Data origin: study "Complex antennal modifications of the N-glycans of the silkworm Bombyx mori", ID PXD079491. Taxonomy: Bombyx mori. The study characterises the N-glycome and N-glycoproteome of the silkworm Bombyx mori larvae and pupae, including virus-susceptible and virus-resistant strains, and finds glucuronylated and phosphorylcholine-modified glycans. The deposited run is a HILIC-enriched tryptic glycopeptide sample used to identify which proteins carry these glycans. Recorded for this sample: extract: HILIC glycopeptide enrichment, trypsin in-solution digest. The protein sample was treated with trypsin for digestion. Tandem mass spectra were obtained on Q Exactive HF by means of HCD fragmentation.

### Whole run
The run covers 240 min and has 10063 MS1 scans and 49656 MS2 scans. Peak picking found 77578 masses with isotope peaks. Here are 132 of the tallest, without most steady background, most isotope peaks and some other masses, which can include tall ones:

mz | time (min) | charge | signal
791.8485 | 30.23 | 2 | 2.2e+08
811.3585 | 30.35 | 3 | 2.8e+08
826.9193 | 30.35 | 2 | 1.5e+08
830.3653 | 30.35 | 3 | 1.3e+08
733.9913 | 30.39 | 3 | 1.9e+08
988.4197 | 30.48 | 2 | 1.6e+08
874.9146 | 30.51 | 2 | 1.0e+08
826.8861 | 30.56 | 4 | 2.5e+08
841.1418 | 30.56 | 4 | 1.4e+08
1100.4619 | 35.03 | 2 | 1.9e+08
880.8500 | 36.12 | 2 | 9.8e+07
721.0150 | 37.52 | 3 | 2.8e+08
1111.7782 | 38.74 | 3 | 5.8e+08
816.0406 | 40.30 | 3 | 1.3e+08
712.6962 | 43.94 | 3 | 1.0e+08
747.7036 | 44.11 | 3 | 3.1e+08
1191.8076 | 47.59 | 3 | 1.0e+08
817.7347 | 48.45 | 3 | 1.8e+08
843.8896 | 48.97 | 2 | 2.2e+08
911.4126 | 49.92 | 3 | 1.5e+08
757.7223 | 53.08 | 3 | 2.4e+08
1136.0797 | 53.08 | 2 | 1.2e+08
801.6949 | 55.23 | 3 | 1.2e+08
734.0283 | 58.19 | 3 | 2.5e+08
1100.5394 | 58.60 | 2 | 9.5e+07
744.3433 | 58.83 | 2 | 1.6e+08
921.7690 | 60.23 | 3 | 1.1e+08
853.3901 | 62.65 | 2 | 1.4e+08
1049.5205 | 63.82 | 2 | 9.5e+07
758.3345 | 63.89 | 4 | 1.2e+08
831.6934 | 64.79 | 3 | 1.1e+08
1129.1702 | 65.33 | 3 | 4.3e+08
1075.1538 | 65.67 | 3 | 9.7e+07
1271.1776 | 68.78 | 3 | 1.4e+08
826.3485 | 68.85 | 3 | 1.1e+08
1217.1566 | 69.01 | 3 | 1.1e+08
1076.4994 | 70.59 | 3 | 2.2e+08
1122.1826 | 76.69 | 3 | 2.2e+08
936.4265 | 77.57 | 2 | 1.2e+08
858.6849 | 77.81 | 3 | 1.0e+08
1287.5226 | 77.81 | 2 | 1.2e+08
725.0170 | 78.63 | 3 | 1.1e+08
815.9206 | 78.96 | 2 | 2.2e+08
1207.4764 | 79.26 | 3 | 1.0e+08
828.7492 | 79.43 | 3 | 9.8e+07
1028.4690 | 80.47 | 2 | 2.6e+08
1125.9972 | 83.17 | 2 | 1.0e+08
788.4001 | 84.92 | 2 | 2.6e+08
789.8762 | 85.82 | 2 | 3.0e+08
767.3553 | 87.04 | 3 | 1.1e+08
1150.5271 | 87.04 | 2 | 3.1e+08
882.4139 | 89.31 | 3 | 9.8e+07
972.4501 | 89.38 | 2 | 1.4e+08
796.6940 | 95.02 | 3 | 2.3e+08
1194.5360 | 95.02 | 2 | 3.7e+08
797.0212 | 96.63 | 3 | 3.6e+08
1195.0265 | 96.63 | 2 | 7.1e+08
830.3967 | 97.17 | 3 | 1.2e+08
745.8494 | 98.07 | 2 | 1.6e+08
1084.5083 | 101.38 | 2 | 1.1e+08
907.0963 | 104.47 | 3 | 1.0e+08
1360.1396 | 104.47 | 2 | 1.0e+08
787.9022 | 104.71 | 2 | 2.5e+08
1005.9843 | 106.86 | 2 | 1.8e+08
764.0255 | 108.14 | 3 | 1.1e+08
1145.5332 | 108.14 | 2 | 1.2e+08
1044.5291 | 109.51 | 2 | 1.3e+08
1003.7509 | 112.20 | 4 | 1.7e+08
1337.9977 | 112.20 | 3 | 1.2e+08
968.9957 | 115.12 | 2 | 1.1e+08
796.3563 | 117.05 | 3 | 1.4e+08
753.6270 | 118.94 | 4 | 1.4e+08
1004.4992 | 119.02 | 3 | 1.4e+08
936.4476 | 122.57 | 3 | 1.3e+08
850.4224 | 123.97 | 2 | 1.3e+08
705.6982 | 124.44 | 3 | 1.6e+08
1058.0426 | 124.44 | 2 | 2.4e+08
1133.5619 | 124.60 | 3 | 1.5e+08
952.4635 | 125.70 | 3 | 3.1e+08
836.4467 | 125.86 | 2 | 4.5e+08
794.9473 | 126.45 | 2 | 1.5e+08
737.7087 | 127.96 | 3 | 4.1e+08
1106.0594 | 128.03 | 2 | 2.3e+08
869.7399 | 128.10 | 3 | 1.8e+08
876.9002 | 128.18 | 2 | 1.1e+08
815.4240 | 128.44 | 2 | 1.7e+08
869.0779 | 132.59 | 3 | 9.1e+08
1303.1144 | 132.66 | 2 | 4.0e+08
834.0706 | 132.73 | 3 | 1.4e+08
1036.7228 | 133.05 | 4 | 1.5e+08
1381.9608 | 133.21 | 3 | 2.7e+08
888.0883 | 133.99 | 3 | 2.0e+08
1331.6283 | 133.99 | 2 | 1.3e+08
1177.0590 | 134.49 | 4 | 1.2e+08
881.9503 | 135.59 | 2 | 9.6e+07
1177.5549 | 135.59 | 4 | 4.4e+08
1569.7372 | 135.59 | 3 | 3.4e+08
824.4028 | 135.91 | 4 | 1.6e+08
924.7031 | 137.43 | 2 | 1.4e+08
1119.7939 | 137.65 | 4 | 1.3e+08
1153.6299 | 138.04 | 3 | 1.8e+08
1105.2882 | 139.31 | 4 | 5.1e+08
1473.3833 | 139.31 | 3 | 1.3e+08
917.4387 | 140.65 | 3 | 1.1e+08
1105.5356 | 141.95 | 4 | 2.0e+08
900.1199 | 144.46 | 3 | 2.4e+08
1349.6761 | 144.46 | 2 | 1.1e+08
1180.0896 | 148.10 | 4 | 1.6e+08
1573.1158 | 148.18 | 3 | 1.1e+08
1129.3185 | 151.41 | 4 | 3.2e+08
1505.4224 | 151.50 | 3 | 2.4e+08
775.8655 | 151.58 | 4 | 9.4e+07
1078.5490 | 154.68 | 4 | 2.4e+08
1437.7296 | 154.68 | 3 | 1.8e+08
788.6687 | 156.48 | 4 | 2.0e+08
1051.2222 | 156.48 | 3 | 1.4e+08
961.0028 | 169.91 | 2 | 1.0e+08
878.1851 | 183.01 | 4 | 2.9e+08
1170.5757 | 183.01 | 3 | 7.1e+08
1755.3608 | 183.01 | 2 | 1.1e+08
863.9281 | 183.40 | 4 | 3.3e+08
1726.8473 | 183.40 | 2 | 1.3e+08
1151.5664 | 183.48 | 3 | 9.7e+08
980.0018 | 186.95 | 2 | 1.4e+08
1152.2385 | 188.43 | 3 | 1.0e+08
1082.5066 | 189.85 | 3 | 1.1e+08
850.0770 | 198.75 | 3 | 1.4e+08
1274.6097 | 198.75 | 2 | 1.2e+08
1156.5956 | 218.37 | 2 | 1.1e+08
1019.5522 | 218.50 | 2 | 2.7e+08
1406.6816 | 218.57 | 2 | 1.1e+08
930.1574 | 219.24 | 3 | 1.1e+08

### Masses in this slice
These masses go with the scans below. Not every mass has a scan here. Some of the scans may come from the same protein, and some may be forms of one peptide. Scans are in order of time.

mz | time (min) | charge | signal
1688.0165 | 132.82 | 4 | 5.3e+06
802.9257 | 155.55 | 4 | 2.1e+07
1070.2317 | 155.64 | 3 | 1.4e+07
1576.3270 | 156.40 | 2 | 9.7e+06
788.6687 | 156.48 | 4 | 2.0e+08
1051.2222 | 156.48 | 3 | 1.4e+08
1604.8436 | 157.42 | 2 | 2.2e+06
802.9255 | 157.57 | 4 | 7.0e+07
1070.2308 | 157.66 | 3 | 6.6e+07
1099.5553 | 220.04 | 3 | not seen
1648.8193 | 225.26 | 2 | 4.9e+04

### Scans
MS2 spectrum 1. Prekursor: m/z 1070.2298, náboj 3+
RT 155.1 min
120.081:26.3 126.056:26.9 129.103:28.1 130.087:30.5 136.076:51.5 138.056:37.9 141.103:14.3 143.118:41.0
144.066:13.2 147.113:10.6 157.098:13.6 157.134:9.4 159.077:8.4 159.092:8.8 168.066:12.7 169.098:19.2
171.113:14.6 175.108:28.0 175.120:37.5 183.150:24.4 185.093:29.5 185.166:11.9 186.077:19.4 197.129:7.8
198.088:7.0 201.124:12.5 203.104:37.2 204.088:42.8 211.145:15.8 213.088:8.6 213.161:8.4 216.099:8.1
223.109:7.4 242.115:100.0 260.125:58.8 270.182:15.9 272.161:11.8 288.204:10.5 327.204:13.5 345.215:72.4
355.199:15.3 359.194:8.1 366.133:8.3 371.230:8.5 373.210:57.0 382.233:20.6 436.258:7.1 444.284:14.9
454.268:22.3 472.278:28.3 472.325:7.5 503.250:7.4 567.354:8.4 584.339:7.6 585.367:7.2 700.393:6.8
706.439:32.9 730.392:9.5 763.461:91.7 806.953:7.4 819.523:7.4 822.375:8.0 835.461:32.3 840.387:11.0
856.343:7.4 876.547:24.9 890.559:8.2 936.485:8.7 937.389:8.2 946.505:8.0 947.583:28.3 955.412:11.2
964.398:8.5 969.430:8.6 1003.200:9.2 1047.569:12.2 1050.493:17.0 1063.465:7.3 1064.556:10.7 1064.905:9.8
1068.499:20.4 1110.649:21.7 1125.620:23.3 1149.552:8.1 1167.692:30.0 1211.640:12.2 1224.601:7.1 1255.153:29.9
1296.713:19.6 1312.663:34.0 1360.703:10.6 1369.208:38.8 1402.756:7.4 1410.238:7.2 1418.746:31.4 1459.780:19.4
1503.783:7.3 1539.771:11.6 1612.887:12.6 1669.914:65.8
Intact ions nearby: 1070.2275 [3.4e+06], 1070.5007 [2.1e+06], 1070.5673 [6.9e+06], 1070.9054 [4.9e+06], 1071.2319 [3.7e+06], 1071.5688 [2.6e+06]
Explained peaks:
129.103  internal GV-CO
136.076  Imm-Y
143.118  internal GI-CO
157.098  internal GV
159.077  internal TG
171.113  internal GI
175.108  a2
175.120  y1
183.150  internal PI-CO
185.093  b2-H2O
185.166  internal IV-CO
197.129  internal VP
201.124  internal TV
203.104  b2
211.145  internal PI
213.161  internal IV
242.115  b3-H2O
260.125  b3
270.182  internal GIV
272.161  internal TGI
288.204  y2
345.215  a4
355.199  b4-H2O
371.230  internal TGIV
373.210  b4
382.233  y6++
444.284  a5
454.268  b5-H2O
472.278  b5
472.325  y4
503.250  internal PIYE
567.354  b6-H2O
584.339  y10++
585.367  b6
700.393  b7
730.392  y12++
763.461  y6
835.461  y14++
876.547  y7
947.583  y8
1047.569  y18++
1064.556  precursor-NH3+++
1110.649  y9
1125.620  y20++
1211.640  y22++
1255.153  y23++
1296.713  y11
1312.663  y24++
1360.703  y25-NH3++
1369.208  y25++
1410.238  y26-NH3++
1418.746  y26++
1459.780  y12
1503.783  y28++
1539.771  b16
1669.914  y14
Potential peptides:
1) TTGIVLDSGDGVSHTVPIYEGYALPH[Carbamidomethyl]AILR 75%
2) none of these 25%
From: Actin, muscle-type A1 (P07836) (or a close relative), if the peptide is right

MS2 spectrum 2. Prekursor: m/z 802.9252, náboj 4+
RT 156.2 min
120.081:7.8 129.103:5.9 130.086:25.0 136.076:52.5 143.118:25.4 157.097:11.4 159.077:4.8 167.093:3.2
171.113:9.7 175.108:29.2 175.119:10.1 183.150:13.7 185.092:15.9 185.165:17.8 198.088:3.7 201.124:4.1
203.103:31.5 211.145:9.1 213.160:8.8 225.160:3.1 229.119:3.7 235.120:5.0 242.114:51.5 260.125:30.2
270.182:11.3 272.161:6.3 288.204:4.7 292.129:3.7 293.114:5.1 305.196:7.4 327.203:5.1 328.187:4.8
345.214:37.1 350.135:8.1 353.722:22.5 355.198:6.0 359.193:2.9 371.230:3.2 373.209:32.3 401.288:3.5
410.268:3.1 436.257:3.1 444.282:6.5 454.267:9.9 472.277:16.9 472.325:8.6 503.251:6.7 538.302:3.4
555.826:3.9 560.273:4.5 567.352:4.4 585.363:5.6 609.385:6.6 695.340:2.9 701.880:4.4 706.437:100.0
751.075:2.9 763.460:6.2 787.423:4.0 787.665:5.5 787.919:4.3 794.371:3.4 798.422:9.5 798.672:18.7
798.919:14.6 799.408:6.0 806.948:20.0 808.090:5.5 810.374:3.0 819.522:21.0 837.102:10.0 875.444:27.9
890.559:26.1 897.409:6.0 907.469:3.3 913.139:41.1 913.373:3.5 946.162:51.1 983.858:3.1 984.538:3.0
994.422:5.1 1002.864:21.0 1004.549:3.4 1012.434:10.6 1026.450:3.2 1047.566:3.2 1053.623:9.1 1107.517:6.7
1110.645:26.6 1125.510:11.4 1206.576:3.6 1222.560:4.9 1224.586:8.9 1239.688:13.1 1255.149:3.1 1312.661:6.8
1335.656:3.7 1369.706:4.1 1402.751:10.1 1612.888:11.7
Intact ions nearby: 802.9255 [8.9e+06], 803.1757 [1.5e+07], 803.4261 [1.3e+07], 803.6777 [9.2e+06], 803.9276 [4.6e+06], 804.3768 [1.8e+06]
Explained peaks:
129.103  internal GV-CO
136.076  Imm-Y
143.118  internal GI-CO
157.097  internal GV
159.077  internal TG
171.113  internal GI
175.108  a2
175.119  y1
183.150  internal PI-CO
185.092  b2-H2O
185.165  internal IV-CO
201.124  internal TV
203.103  b2
211.145  internal PI
213.160  internal IV
229.119  internal LD
235.120  internal PH
242.114  b3-H2O
260.125  b3
270.182  internal GIV
272.161  internal TGI
288.204  y2
292.129  internal GYA
293.114  internal YE
305.196  y5++
328.187  internal VLD
345.214  a4
350.135  internal YEG
353.722  y6++
355.198  b4-H2O
371.230  internal TGIV
373.209  b4
401.288  y3
410.268  y7++
444.282  a5
454.267  b5-H2O
472.277  b5
472.325  y4
503.251  internal PIYE
538.302  y14+++
555.826  y10++
560.273  internal PIYEG
567.352  b6-H2O
585.363  b6
609.385  y5
701.880  y12++
706.437  y6
787.423  b8
798.422  precursor-H2O++++
798.672  precursor-NH3++++
798.919  precursor-NH3++++ isotope
806.948  y14++
808.090  y22+++
819.522  y7
837.102  y23+++
875.444  y24+++
890.559  y8
913.139  y25+++
946.162  y26+++
983.858  y27+++
1002.864  y28+++
1047.566  y18++
1053.623  y9
1110.645  y10
1239.688  y11
1255.149  y23++
1312.661  y24++
1402.751  y12
1612.888  y14
Potential peptides:
1) TTGIVLDSGDGVSH[Carbamidomethyl]TVPIYEGYALPHAILR 70%
2) none of these 30%
From: Actin, muscle-type A1 (P07836) (or a close relative), if the peptide is right

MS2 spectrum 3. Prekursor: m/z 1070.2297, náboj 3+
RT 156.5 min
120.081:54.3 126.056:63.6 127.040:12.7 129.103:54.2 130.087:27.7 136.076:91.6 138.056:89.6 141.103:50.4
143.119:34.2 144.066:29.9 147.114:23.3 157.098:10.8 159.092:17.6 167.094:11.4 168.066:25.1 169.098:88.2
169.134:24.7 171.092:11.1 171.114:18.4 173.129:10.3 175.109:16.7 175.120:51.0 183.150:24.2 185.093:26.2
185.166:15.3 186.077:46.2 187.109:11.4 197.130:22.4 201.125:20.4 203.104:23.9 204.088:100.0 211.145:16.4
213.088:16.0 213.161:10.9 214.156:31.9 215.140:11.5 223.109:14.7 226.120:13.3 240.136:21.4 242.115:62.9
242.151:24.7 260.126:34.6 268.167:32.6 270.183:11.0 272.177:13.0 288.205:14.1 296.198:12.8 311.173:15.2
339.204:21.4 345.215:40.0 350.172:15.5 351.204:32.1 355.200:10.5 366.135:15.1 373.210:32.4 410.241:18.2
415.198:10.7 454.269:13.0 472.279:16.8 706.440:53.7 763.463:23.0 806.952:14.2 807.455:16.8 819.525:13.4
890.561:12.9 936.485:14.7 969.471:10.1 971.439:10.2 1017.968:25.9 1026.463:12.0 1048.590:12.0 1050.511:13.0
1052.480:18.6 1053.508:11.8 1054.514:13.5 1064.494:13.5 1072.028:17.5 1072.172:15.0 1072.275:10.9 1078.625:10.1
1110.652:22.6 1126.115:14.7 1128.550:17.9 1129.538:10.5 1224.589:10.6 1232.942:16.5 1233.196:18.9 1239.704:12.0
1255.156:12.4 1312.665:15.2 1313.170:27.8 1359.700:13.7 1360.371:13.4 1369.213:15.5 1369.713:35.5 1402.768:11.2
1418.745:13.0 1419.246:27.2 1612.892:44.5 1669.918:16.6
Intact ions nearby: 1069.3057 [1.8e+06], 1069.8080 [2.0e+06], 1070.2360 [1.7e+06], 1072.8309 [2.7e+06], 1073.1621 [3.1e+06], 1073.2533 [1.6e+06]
Explained peaks:
136.076  Imm-Y
175.109  a2
175.120  y1
185.093  b2-H2O
203.104  b2
242.115  b3-H2O
260.126  b3
270.183  internal GIV
288.205  y2
345.215  y6-NH3++
355.200  b4-H2O
373.210  b4
454.269  b5-H2O
472.279  b5
706.440  y6
806.952  y14++
807.455  y14++ isotope
819.525  y7
890.561  y8
1110.652  y10
1239.704  y11
1255.156  y23++
1312.665  y24++
1313.170  y24++ isotope
1369.213  y25++
1369.713  y25++ isotope
1402.768  y12
1418.745  y26++
1419.246  y26++ isotope
1612.892  y14
Potential peptides:
1) TTGIVLDSGDGVSH[Carbamidomethyl]TVPIYEGYALPHAILR 60%
2) TTGIVLDSGD[Carbamidomethyl]GVSHTVPIYEGYALPHAILR 10%
3) none of these 30%
From: Actin, muscle-type A1 (P07836) (or a close relative), if the peptide is right

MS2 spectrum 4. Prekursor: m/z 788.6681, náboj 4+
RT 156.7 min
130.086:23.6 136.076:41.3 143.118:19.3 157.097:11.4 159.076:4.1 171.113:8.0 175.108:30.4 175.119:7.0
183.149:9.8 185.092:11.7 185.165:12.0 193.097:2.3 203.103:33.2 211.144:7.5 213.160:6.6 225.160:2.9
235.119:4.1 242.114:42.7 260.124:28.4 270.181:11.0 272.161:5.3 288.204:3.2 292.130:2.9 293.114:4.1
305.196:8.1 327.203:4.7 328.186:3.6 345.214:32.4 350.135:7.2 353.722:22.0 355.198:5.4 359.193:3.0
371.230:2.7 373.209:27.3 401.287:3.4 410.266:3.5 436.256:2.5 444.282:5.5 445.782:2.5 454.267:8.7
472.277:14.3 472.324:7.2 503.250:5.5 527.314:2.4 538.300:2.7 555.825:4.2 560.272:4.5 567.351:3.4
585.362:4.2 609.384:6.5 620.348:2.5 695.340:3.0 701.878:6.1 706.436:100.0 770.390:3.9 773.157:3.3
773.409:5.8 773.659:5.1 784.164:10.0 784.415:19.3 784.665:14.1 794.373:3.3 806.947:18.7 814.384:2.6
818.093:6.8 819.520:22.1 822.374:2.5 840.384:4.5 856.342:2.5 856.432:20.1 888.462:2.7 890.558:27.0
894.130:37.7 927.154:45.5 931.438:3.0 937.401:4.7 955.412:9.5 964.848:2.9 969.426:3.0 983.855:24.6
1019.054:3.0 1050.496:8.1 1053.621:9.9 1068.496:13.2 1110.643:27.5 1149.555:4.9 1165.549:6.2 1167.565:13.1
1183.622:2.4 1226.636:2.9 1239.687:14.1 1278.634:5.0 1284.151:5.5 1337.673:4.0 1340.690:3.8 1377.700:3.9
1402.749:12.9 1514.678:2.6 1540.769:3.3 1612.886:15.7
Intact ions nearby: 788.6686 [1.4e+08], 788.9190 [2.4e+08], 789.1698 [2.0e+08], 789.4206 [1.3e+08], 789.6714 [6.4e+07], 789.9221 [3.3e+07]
Explained peaks:
136.076  Imm-Y
143.118  internal GI-CO
157.097  internal GV
159.076  internal TG
171.113  internal GI
175.108  a2
175.119  y1
183.149  internal PI-CO
185.092  b2-H2O
185.165  internal IV-CO
203.103  b2
211.144  internal PI
213.160  internal IV
235.119  internal PH
242.114  b3-H2O
260.124  b3
270.181  internal GIV
272.161  internal TGI
288.204  y2
292.130  internal GYA
293.114  internal YE
305.196  y5++
328.186  internal VLD
345.214  a4
350.135  internal YEG
353.722  y6++
355.198  b4-H2O
371.230  internal TGIV
373.209  b4
401.287  y3
410.266  y7++
444.282  a5
445.782  y8++
454.267  b5-H2O
472.277  b5
472.324  y4
503.250  internal PIYE
527.314  y9++
538.300  y14+++
555.825  y10++
560.272  internal PIYEG
567.351  b6-H2O
585.362  b6
609.384  y5
620.348  y11++
701.878  y12++
706.436  y6
770.390  b16++
784.164  precursor-H2O++++
784.415  precursor-NH3++++
784.665  precursor-NH3++++ isotope
806.947  y14++
818.093  y23+++
819.520  y7
856.432  y24+++
890.558  y8
927.154  y26+++
964.848  y27+++
983.855  y28+++
1019.054  y18++
1053.621  y9
1110.643  y10
1226.636  y23++
1239.687  y11
1284.151  y24++
1402.749  y12
1612.886  y14
Potential peptides:
1) TTGIVLDSGDGVSHTVPIYEGYALPHAILR 99%
From: Actin, muscle-type A1 (P07836) (or a close relative)

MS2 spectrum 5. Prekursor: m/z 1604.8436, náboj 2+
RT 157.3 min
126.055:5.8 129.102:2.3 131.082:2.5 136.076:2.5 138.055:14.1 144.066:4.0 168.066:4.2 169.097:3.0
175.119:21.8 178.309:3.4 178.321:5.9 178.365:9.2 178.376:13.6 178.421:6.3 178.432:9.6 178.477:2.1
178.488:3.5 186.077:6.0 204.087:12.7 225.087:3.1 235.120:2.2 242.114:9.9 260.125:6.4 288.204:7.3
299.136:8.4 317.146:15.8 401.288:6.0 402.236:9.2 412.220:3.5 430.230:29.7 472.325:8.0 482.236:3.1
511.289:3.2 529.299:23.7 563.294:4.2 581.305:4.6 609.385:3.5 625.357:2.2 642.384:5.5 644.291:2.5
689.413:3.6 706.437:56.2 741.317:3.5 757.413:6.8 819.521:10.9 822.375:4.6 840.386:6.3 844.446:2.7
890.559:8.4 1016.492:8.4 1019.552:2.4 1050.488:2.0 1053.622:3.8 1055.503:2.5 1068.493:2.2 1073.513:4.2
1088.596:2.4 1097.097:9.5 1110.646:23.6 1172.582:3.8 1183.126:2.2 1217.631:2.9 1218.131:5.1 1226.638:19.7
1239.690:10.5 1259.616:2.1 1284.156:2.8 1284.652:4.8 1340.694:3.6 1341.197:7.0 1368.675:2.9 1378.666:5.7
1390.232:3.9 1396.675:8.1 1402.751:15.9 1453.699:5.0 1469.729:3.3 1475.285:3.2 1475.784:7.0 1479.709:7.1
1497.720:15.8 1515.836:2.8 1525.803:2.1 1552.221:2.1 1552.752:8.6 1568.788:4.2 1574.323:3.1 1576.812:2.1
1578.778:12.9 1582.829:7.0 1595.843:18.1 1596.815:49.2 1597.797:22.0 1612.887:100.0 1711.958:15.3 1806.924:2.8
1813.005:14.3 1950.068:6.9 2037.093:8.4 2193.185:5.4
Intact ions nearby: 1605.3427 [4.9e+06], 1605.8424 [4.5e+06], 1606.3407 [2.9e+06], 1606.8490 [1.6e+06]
Relative to scan 4, the neutral mass is about 57.03 Da heavier. Shared peaks include that scan's y8, y9, y10, y11, y12, y14, y23++ and y24++. Moved by the same mass: that scan's b2 to 260.125, b3 to 317.146, b4 to 430.230, b5 to 529.299, b6 to 642.384.
Explained peaks:
131.082  a1
136.076  Imm-Y
175.119  y1
235.120  internal PH
242.114  b2-H2O
260.125  b2
288.204  y2
299.136  b3-H2O
317.146  b3
401.288  y3
402.236  a4
412.220  b4-H2O
430.230  b4
472.325  y4
511.289  b5-H2O
529.299  b5
609.385  y5
642.384  b6
689.413  y6-NH3
706.437  y6
757.413  b7
819.521  y7
844.446  b8
890.559  y8
1016.492  b10
1053.622  y9
1055.503  b11-H2O
1073.513  b11
1097.097  y20++
1110.646  y10
1172.582  b12
1183.126  y22++
1217.631  y23-H2O++
1218.131  y23-NH3++
1226.638  y23++
1239.690  y11
1259.616  b13
1284.156  y24++
1284.652  y24++ isotope
1340.694  y25++
1341.197  y25++ isotope
1368.675  a14
1378.666  b14-H2O
1390.232  y26++
1396.675  b14
1402.751  y12
1469.729  a15
1475.285  y28++
1475.784  y28++ isotope
1479.709  b15-H2O
1497.720  b15
1515.836  y13
1525.803  y29++
1578.778  b16-H2O
1595.843  precursor-H2O++
1612.887  y14
1711.958  y15
1806.924  b18
1813.005  y16
1950.068  y17
2037.093  y18
2193.185  y20
Potential peptides:
1) [Carbamidomethyl]-TTGIVLDSGDGVSHTVPIYEGYALPHAILR 80%
2) none of these 20%
From: Actin, muscle-type A1 (P07836) (or a close relative), if the peptide is right

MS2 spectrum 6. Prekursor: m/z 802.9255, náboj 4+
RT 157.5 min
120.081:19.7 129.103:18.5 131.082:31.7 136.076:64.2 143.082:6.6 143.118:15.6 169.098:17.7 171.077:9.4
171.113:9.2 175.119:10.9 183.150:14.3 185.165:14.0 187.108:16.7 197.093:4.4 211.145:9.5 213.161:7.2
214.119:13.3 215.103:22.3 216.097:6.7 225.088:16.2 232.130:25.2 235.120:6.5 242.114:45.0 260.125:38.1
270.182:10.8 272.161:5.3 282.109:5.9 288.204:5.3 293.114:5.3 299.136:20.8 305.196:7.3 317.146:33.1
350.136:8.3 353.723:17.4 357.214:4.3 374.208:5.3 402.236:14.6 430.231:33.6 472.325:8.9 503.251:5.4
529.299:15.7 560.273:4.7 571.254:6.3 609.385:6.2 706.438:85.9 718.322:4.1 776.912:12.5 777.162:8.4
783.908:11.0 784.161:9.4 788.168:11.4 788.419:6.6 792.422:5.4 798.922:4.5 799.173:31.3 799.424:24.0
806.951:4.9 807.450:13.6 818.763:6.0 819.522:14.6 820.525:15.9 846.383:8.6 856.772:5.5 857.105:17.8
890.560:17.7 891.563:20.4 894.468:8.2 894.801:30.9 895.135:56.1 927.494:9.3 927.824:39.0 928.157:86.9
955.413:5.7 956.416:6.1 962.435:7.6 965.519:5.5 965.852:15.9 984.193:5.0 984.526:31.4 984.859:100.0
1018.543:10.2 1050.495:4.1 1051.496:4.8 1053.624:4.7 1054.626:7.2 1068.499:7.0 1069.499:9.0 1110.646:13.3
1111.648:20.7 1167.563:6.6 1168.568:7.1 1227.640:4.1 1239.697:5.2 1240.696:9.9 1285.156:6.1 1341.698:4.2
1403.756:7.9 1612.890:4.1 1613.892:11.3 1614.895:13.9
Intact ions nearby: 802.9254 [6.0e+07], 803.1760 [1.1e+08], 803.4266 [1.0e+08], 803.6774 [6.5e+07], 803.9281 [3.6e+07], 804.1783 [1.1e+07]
Compared with scan 4, the neutral mass is about 57.03 Da heavier. The peaks in common include that scan's y6++, y7, y8, y9, y10, y11, y14 and y14++. Shifted by that mass: scan 4's b2 to 260.125, b3 to 317.146, b4 to 430.231, b5 to 529.299.
Explained peaks:
131.082  a1
136.076  Imm-Y
175.119  y1
232.130  a2
242.114  b2-H2O
260.125  b2
270.182  internal GIV
272.161  internal TGI
288.204  y2
299.136  b3-H2O
305.196  y5++
317.146  b3
350.136  internal YEG
353.723  y6++
374.208  internal PIY
402.236  a4
430.231  b4
472.325  y4
503.251  internal PIYE
529.299  b5
560.273  internal PIYEG
609.385  y5
706.438  y6
806.951  y14++
819.522  y7
890.560  y8
1053.624  y9
1110.646  y10
1239.697  y11
1612.890  y14
Potential peptides:
1) [Carbamidomethyl]-TTGIVLDSGDGVSHTVPIYEGYALPHAILR 75%
2) none of these 25%
From: Actin, muscle-type A1 (P07836) (or a close relative), if the peptide is right

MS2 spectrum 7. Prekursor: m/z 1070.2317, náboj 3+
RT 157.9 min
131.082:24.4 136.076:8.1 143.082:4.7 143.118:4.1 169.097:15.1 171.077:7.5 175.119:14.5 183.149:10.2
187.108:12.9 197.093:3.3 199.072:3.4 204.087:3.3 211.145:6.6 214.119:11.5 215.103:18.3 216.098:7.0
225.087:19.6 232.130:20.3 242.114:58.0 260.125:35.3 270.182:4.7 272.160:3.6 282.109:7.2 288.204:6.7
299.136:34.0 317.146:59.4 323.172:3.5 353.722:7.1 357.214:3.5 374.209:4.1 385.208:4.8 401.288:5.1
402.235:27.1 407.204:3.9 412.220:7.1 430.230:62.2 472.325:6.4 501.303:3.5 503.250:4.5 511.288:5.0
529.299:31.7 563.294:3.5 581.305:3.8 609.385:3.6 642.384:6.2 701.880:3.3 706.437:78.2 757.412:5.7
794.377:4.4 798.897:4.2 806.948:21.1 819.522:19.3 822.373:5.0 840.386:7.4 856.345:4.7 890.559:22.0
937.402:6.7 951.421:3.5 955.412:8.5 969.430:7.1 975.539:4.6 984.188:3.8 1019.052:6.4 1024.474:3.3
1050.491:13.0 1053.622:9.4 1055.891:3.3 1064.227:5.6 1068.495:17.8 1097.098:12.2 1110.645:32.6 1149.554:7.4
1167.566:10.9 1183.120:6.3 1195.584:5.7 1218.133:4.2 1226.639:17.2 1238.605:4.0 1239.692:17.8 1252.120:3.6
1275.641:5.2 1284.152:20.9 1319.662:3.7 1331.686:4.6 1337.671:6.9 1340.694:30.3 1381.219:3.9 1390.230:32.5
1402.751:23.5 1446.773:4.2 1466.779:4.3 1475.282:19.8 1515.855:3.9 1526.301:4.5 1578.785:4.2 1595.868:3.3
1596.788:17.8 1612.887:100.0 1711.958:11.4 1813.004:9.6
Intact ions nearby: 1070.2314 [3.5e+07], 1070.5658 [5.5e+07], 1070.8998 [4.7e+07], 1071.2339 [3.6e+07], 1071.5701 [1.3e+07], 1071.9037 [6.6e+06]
Relative to scan 4, this peptide measures about 57.03 Da heavier. Recurring here: scan 4's y11, y12, y12++, y14, y14++, y18++, y23++ and y24++. Shifted by that mass, divided by the ion's charge: that scan's b3 to 317.146, b4 to 430.230, b5 to 529.299, b6 to 642.384, b16++ to 798.897.
Explained peaks:
131.082  a1
136.076  Imm-Y
169.097  internal VS-H2O
175.119  y1
183.149  internal PI-CO
187.108  internal VS
211.145  internal PI
232.130  a2
242.114  b2-H2O
260.125  b2
270.182  internal GIV
272.160  internal TGI
288.204  y2
299.136  b3-H2O
317.146  b3
353.722  y6++
374.209  internal PIY
401.288  y3
402.235  a4
412.220  b4-H2O
430.230  b4
472.325  y4
501.303  a5
503.250  internal PIYE
511.288  b5-H2O
529.299  b5
609.385  y5
642.384  b6
701.880  y12++
706.437  y6
757.412  b7
798.897  b16++
806.948  y14++
819.522  y7
890.559  y8
975.539  y17++
1019.052  y18++
1053.622  y9
1064.227  precursor-H2O+++
1097.098  y20++
1110.645  y10
1183.120  y22++
1195.584  b23++
1218.133  y23-NH3++
1226.639  y23++
1239.692  y11
1252.120  b24++
1275.641  y24-NH3++
1284.152  y24++
1331.686  y25-H2O++
1340.694  y25++
1381.219  y26-H2O++
1390.230  y26++
1402.751  y12
1446.773  y27++
1466.779  y28-NH3++
1475.282  y28++
1578.785  b16-H2O
1595.868  y14-NH3
1596.788  b16
1612.887  y14
1711.958  y15
1813.004  y16
Potential peptides:
1) [Carbamidomethyl]-TTGIVLDSGDGVSHTVPIYEGYALPHAILR 65%
2) none of these 35%
From: Actin, muscle-type A1 (P07836) (or a close relative), if the peptide is right

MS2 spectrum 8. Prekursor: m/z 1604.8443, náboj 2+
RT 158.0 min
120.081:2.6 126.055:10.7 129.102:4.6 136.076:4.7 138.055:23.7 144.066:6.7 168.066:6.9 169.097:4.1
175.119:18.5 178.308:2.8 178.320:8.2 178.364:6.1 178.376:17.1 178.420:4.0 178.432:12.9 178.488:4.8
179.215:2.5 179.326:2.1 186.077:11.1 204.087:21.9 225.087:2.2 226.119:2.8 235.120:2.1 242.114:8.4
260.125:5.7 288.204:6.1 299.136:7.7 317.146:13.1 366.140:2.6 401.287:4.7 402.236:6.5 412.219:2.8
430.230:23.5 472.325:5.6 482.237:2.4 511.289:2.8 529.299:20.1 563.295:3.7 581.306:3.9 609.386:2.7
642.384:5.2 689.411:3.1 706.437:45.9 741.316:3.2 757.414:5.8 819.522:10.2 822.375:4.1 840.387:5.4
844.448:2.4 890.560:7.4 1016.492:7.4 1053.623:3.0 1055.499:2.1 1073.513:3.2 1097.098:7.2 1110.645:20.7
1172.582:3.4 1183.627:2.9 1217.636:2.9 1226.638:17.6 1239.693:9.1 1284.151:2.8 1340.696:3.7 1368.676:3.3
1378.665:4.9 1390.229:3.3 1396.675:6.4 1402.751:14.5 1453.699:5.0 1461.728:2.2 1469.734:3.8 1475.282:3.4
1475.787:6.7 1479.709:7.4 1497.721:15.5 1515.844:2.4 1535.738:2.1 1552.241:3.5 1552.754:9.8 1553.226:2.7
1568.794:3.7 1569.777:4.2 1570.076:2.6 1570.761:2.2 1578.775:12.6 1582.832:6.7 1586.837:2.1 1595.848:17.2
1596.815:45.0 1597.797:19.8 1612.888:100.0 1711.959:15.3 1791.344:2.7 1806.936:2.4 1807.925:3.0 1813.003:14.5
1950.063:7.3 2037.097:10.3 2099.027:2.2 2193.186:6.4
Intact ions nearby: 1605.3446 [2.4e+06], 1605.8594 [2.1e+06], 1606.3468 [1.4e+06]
Compared with scan 4, the neutral mass is about 57.03 Da heavier. The peaks in common include scan 4's y8, y9, y10, y11, y12, y14, y23++ and y24++. Moved by the same mass: that scan's b3 to 317.146, b4 to 430.230, b5 to 529.299, b6 to 642.384.
Explained peaks:
136.076  Imm-Y
175.119  y1
235.120  internal PH
242.114  b2-H2O
260.125  b2
288.204  y2
299.136  b3-H2O
317.146  b3
401.287  y3
402.236  a4
412.219  b4-H2O
430.230  b4
472.325  y4
511.289  b5-H2O
529.299  b5
609.386  y5
642.384  b6
689.411  y6-NH3
706.437  y6
757.414  b7
819.522  y7
844.448  b8
890.560  y8
1016.492  b10
1053.623  y9
1055.499  b11-H2O
1073.513  b11
1097.098  y20++
1110.645  y10
1172.582  b12
1217.636  y23-H2O++
1226.638  y23++
1239.693  y11
1284.151  y24++
1340.696  y25++
1368.676  a14
1378.665  b14-H2O
1390.229  y26++
1396.675  b14
1402.751  y12
1469.734  a15
1475.282  y28++
1475.787  y28++ isotope
1479.709  b15-H2O
1497.721  b15
1515.844  y13
1578.775  b16-H2O
1595.848  precursor-H2O++
1612.888  y14
1711.959  y15
1806.936  b18
1807.925  b18 isotope
1813.003  y16
1950.063  y17
2037.097  y18
2099.027  b20
2193.186  y20
Potential peptides:
1) [Carbamidomethyl]-TTGIVLDSGDGVSHTVPIYEGYALPHAILR 65%
2) none of these 35%
From: Actin, muscle-type A1 (P07836) (or a close relative), if the peptide is right

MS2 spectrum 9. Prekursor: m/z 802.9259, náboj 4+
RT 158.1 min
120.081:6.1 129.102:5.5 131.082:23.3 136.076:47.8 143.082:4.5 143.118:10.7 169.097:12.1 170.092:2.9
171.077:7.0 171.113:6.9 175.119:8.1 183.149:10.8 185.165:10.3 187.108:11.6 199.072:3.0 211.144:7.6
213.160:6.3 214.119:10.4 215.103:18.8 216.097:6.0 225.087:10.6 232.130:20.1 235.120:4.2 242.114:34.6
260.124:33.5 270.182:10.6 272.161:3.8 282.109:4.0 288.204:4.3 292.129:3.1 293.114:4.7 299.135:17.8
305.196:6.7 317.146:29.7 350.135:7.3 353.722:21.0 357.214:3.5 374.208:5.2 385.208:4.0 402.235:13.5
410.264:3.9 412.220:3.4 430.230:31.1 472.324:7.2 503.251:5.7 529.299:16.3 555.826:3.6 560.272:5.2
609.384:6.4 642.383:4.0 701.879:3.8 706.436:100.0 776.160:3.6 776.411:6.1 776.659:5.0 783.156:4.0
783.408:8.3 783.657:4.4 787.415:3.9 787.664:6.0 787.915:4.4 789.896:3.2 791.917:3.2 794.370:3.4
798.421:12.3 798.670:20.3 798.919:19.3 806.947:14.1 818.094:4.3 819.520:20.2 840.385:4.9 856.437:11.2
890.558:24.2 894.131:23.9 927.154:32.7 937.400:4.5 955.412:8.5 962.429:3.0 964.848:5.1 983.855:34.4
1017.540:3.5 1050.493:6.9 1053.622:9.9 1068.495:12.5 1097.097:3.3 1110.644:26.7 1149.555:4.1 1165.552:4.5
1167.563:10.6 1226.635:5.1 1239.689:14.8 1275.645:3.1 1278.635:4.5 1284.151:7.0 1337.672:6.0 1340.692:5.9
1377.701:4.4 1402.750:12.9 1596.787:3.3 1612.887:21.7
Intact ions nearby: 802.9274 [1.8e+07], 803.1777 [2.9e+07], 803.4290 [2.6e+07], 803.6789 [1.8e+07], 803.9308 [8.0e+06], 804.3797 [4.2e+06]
Compared with scan 4, this peptide measures about 57.03 Da heavier. Shared peaks include scan 4's y14++, y23++, y23+++, y24++, y24+++, y26+++, y27+++ and y28+++. Shifted by that mass: that scan's b4 to 430.230, b5 to 529.299, b6 to 642.383.
Explained peaks:
131.082  a1
136.076  Imm-Y
143.118  internal GI-CO
169.097  internal VS-H2O
171.113  internal GI
175.119  y1
183.149  internal PI-CO
185.165  internal IV-CO
187.108  internal VS
211.144  internal PI
213.160  internal IV
232.130  a2
235.120  internal PH
242.114  b2-H2O
260.124  b2
270.182  internal GIV
272.161  internal TGI
288.204  y2
292.129  internal GYA
293.114  internal YE
299.135  b3-H2O
305.196  y5++
317.146  b3
350.135  internal YEG
353.722  y6++
374.208  internal PIY
402.235  a4
410.264  y7++
412.220  b4-H2O
430.230  b4
472.324  y4
503.251  internal PIYE
529.299  b5
555.826  y10++
560.272  internal PIYEG
609.384  y5
642.383  b6
701.879  y12++
706.436  y6
789.896  b16-H2O++
798.421  precursor-H2O++++
798.670  precursor-NH3++++
798.919  precursor-NH3++++ isotope
806.947  y14++
818.094  y23+++
819.520  y7
856.437  y24+++
890.558  y8
894.131  y25+++
927.154  y26+++
964.848  y27+++
983.855  y28+++
1017.540  y29+++
1053.622  y9
1097.097  y20++
1110.644  y10
1226.635  y23++
1239.689  y11
1275.645  y24-NH3++
1284.151  y24++
1340.692  y25++
1402.750  y12
1596.787  b16
1612.887  y14
Potential peptides:
1) [Carbamidomethyl]-TTGIVLDSGDGVSHTVPIYEGYALPHAILR 85%
2) none of these 15%
From: Actin, muscle-type A1 (P07836) (or a close relative)

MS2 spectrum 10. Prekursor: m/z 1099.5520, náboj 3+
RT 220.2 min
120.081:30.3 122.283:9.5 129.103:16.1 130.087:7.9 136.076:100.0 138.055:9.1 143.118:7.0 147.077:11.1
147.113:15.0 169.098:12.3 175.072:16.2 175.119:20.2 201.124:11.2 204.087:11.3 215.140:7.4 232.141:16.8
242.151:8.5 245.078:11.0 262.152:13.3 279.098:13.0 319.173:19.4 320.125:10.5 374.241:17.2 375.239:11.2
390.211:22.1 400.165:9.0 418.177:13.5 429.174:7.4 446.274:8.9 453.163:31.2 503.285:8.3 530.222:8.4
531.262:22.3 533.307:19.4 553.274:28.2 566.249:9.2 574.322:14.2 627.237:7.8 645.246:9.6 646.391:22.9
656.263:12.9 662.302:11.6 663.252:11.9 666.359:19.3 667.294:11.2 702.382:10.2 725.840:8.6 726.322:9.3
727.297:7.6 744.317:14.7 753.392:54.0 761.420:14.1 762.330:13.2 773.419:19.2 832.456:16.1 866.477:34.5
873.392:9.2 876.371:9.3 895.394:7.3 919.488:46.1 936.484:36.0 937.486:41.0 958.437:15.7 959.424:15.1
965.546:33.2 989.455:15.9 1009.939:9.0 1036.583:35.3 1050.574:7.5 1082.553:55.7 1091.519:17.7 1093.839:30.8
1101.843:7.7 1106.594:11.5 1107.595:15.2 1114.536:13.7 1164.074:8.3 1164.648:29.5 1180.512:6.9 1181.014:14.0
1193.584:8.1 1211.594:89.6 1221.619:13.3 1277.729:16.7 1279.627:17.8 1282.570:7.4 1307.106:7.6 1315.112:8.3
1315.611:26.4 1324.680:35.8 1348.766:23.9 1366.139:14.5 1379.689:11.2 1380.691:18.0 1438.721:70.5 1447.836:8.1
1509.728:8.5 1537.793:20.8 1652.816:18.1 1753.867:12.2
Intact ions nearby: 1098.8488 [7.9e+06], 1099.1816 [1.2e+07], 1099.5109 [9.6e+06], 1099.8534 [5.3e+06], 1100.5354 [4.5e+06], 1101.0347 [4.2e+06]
Explained peaks:
120.081  Imm-F
136.076  Imm-Y
175.119  y1
232.141  y2
319.173  y3
390.211  y4
400.165  b3-H2O
418.177  b3
531.262  b4
553.274  y5
662.302  b5
666.359  y6
753.392  y7
866.477  y8
965.546  y9
1036.583  y10
1164.648  y11
1277.729  y12
1282.570  b10-H2O
1348.766  y13
1447.836  y14
Potential peptides:
1) [Carbamidomethyl]-MTQIMFETFNSPAMYVAIQAVLSLYASGR 65%
2) none of these 35%
From: Actin, muscle-type A1 (P07836), if the peptide is right

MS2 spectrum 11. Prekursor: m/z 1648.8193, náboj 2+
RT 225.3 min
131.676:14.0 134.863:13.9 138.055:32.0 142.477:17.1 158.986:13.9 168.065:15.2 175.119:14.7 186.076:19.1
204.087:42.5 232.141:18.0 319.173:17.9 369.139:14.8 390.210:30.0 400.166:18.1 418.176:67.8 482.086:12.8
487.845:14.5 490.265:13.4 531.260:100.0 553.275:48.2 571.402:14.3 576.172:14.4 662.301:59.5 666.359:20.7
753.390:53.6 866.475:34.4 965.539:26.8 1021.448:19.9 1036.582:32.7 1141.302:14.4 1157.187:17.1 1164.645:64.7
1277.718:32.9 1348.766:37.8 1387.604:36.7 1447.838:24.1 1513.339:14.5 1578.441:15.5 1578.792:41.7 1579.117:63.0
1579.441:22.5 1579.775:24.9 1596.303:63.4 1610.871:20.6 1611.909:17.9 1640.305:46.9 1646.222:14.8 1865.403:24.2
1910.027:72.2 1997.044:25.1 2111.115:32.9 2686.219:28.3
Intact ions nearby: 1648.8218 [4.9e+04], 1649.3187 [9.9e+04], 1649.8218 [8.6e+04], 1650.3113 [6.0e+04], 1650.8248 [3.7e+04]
Explained peaks:
175.119  y1
232.141  y2
319.173  y3
390.210  y4
400.166  b3-H2O
418.176  b3
531.260  b4
553.275  y5
662.301  b5
666.359  y6
753.390  y7
866.475  y8
965.539  y9
1021.448  b8-H2O
1036.582  y10
1164.645  y11
1277.718  y12
1348.766  y13
1387.604  b11
1447.838  y14
1640.305  precursor-NH3++
1910.027  y18
1997.044  y19
2111.115  y20
Potential peptides:
1) [Carbamidomethyl]-MTQIMFETFNSPAMYVAIQAVLSLYASGR 70%
2) none of these 30%
From: Actin, muscle-type A1 (P07836), if the peptide is right

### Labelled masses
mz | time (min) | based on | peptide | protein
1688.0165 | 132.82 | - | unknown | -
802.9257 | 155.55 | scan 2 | TTGIVLDSGDGVSH[Carbamidomethyl]TVPIYEGYALPHAILR (uncertain) | Actin, muscle-type A1 (P07836) (or a close relative), if the peptide is right
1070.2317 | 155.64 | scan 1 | TTGIVLDSGDGVSHTVPIYEGYALPH[Carbamidomethyl]AILR (uncertain) | Actin, muscle-type A1 (P07836) (or a close relative), if the peptide is right
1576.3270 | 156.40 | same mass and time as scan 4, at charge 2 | TTGIVLDSGDGVSHTVPIYEGYALPHAILR | Actin, muscle-type A1 (P07836) (or a close relative)
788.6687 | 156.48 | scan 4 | TTGIVLDSGDGVSHTVPIYEGYALPHAILR | Actin, muscle-type A1 (P07836) (or a close relative)
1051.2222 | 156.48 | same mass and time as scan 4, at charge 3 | TTGIVLDSGDGVSHTVPIYEGYALPHAILR | Actin, muscle-type A1 (P07836) (or a close relative)
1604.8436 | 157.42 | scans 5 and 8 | [Carbamidomethyl]-TTGIVLDSGDGVSHTVPIYEGYALPHAILR (uncertain) | Actin, muscle-type A1 (P07836) (or a close relative), if the peptide is right
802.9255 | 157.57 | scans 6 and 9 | [Carbamidomethyl]-TTGIVLDSGDGVSHTVPIYEGYALPHAILR | Actin, muscle-type A1 (P07836) (or a close relative)
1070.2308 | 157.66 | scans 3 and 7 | [Carbamidomethyl]-TTGIVLDSGDGVSHTVPIYEGYALPHAILR (uncertain) | Actin, muscle-type A1 (P07836) (or a close relative), if the peptide is right
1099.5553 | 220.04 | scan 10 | [Carbamidomethyl]-MTQIMFETFNSPAMYVAIQAVLSLYASGR (uncertain) | Actin, muscle-type A1 (P07836), if the peptide is right
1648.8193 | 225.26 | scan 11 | [Carbamidomethyl]-MTQIMFETFNSPAMYVAIQAVLSLYASGR (uncertain) | Actin, muscle-type A1 (P07836), if the peptide is right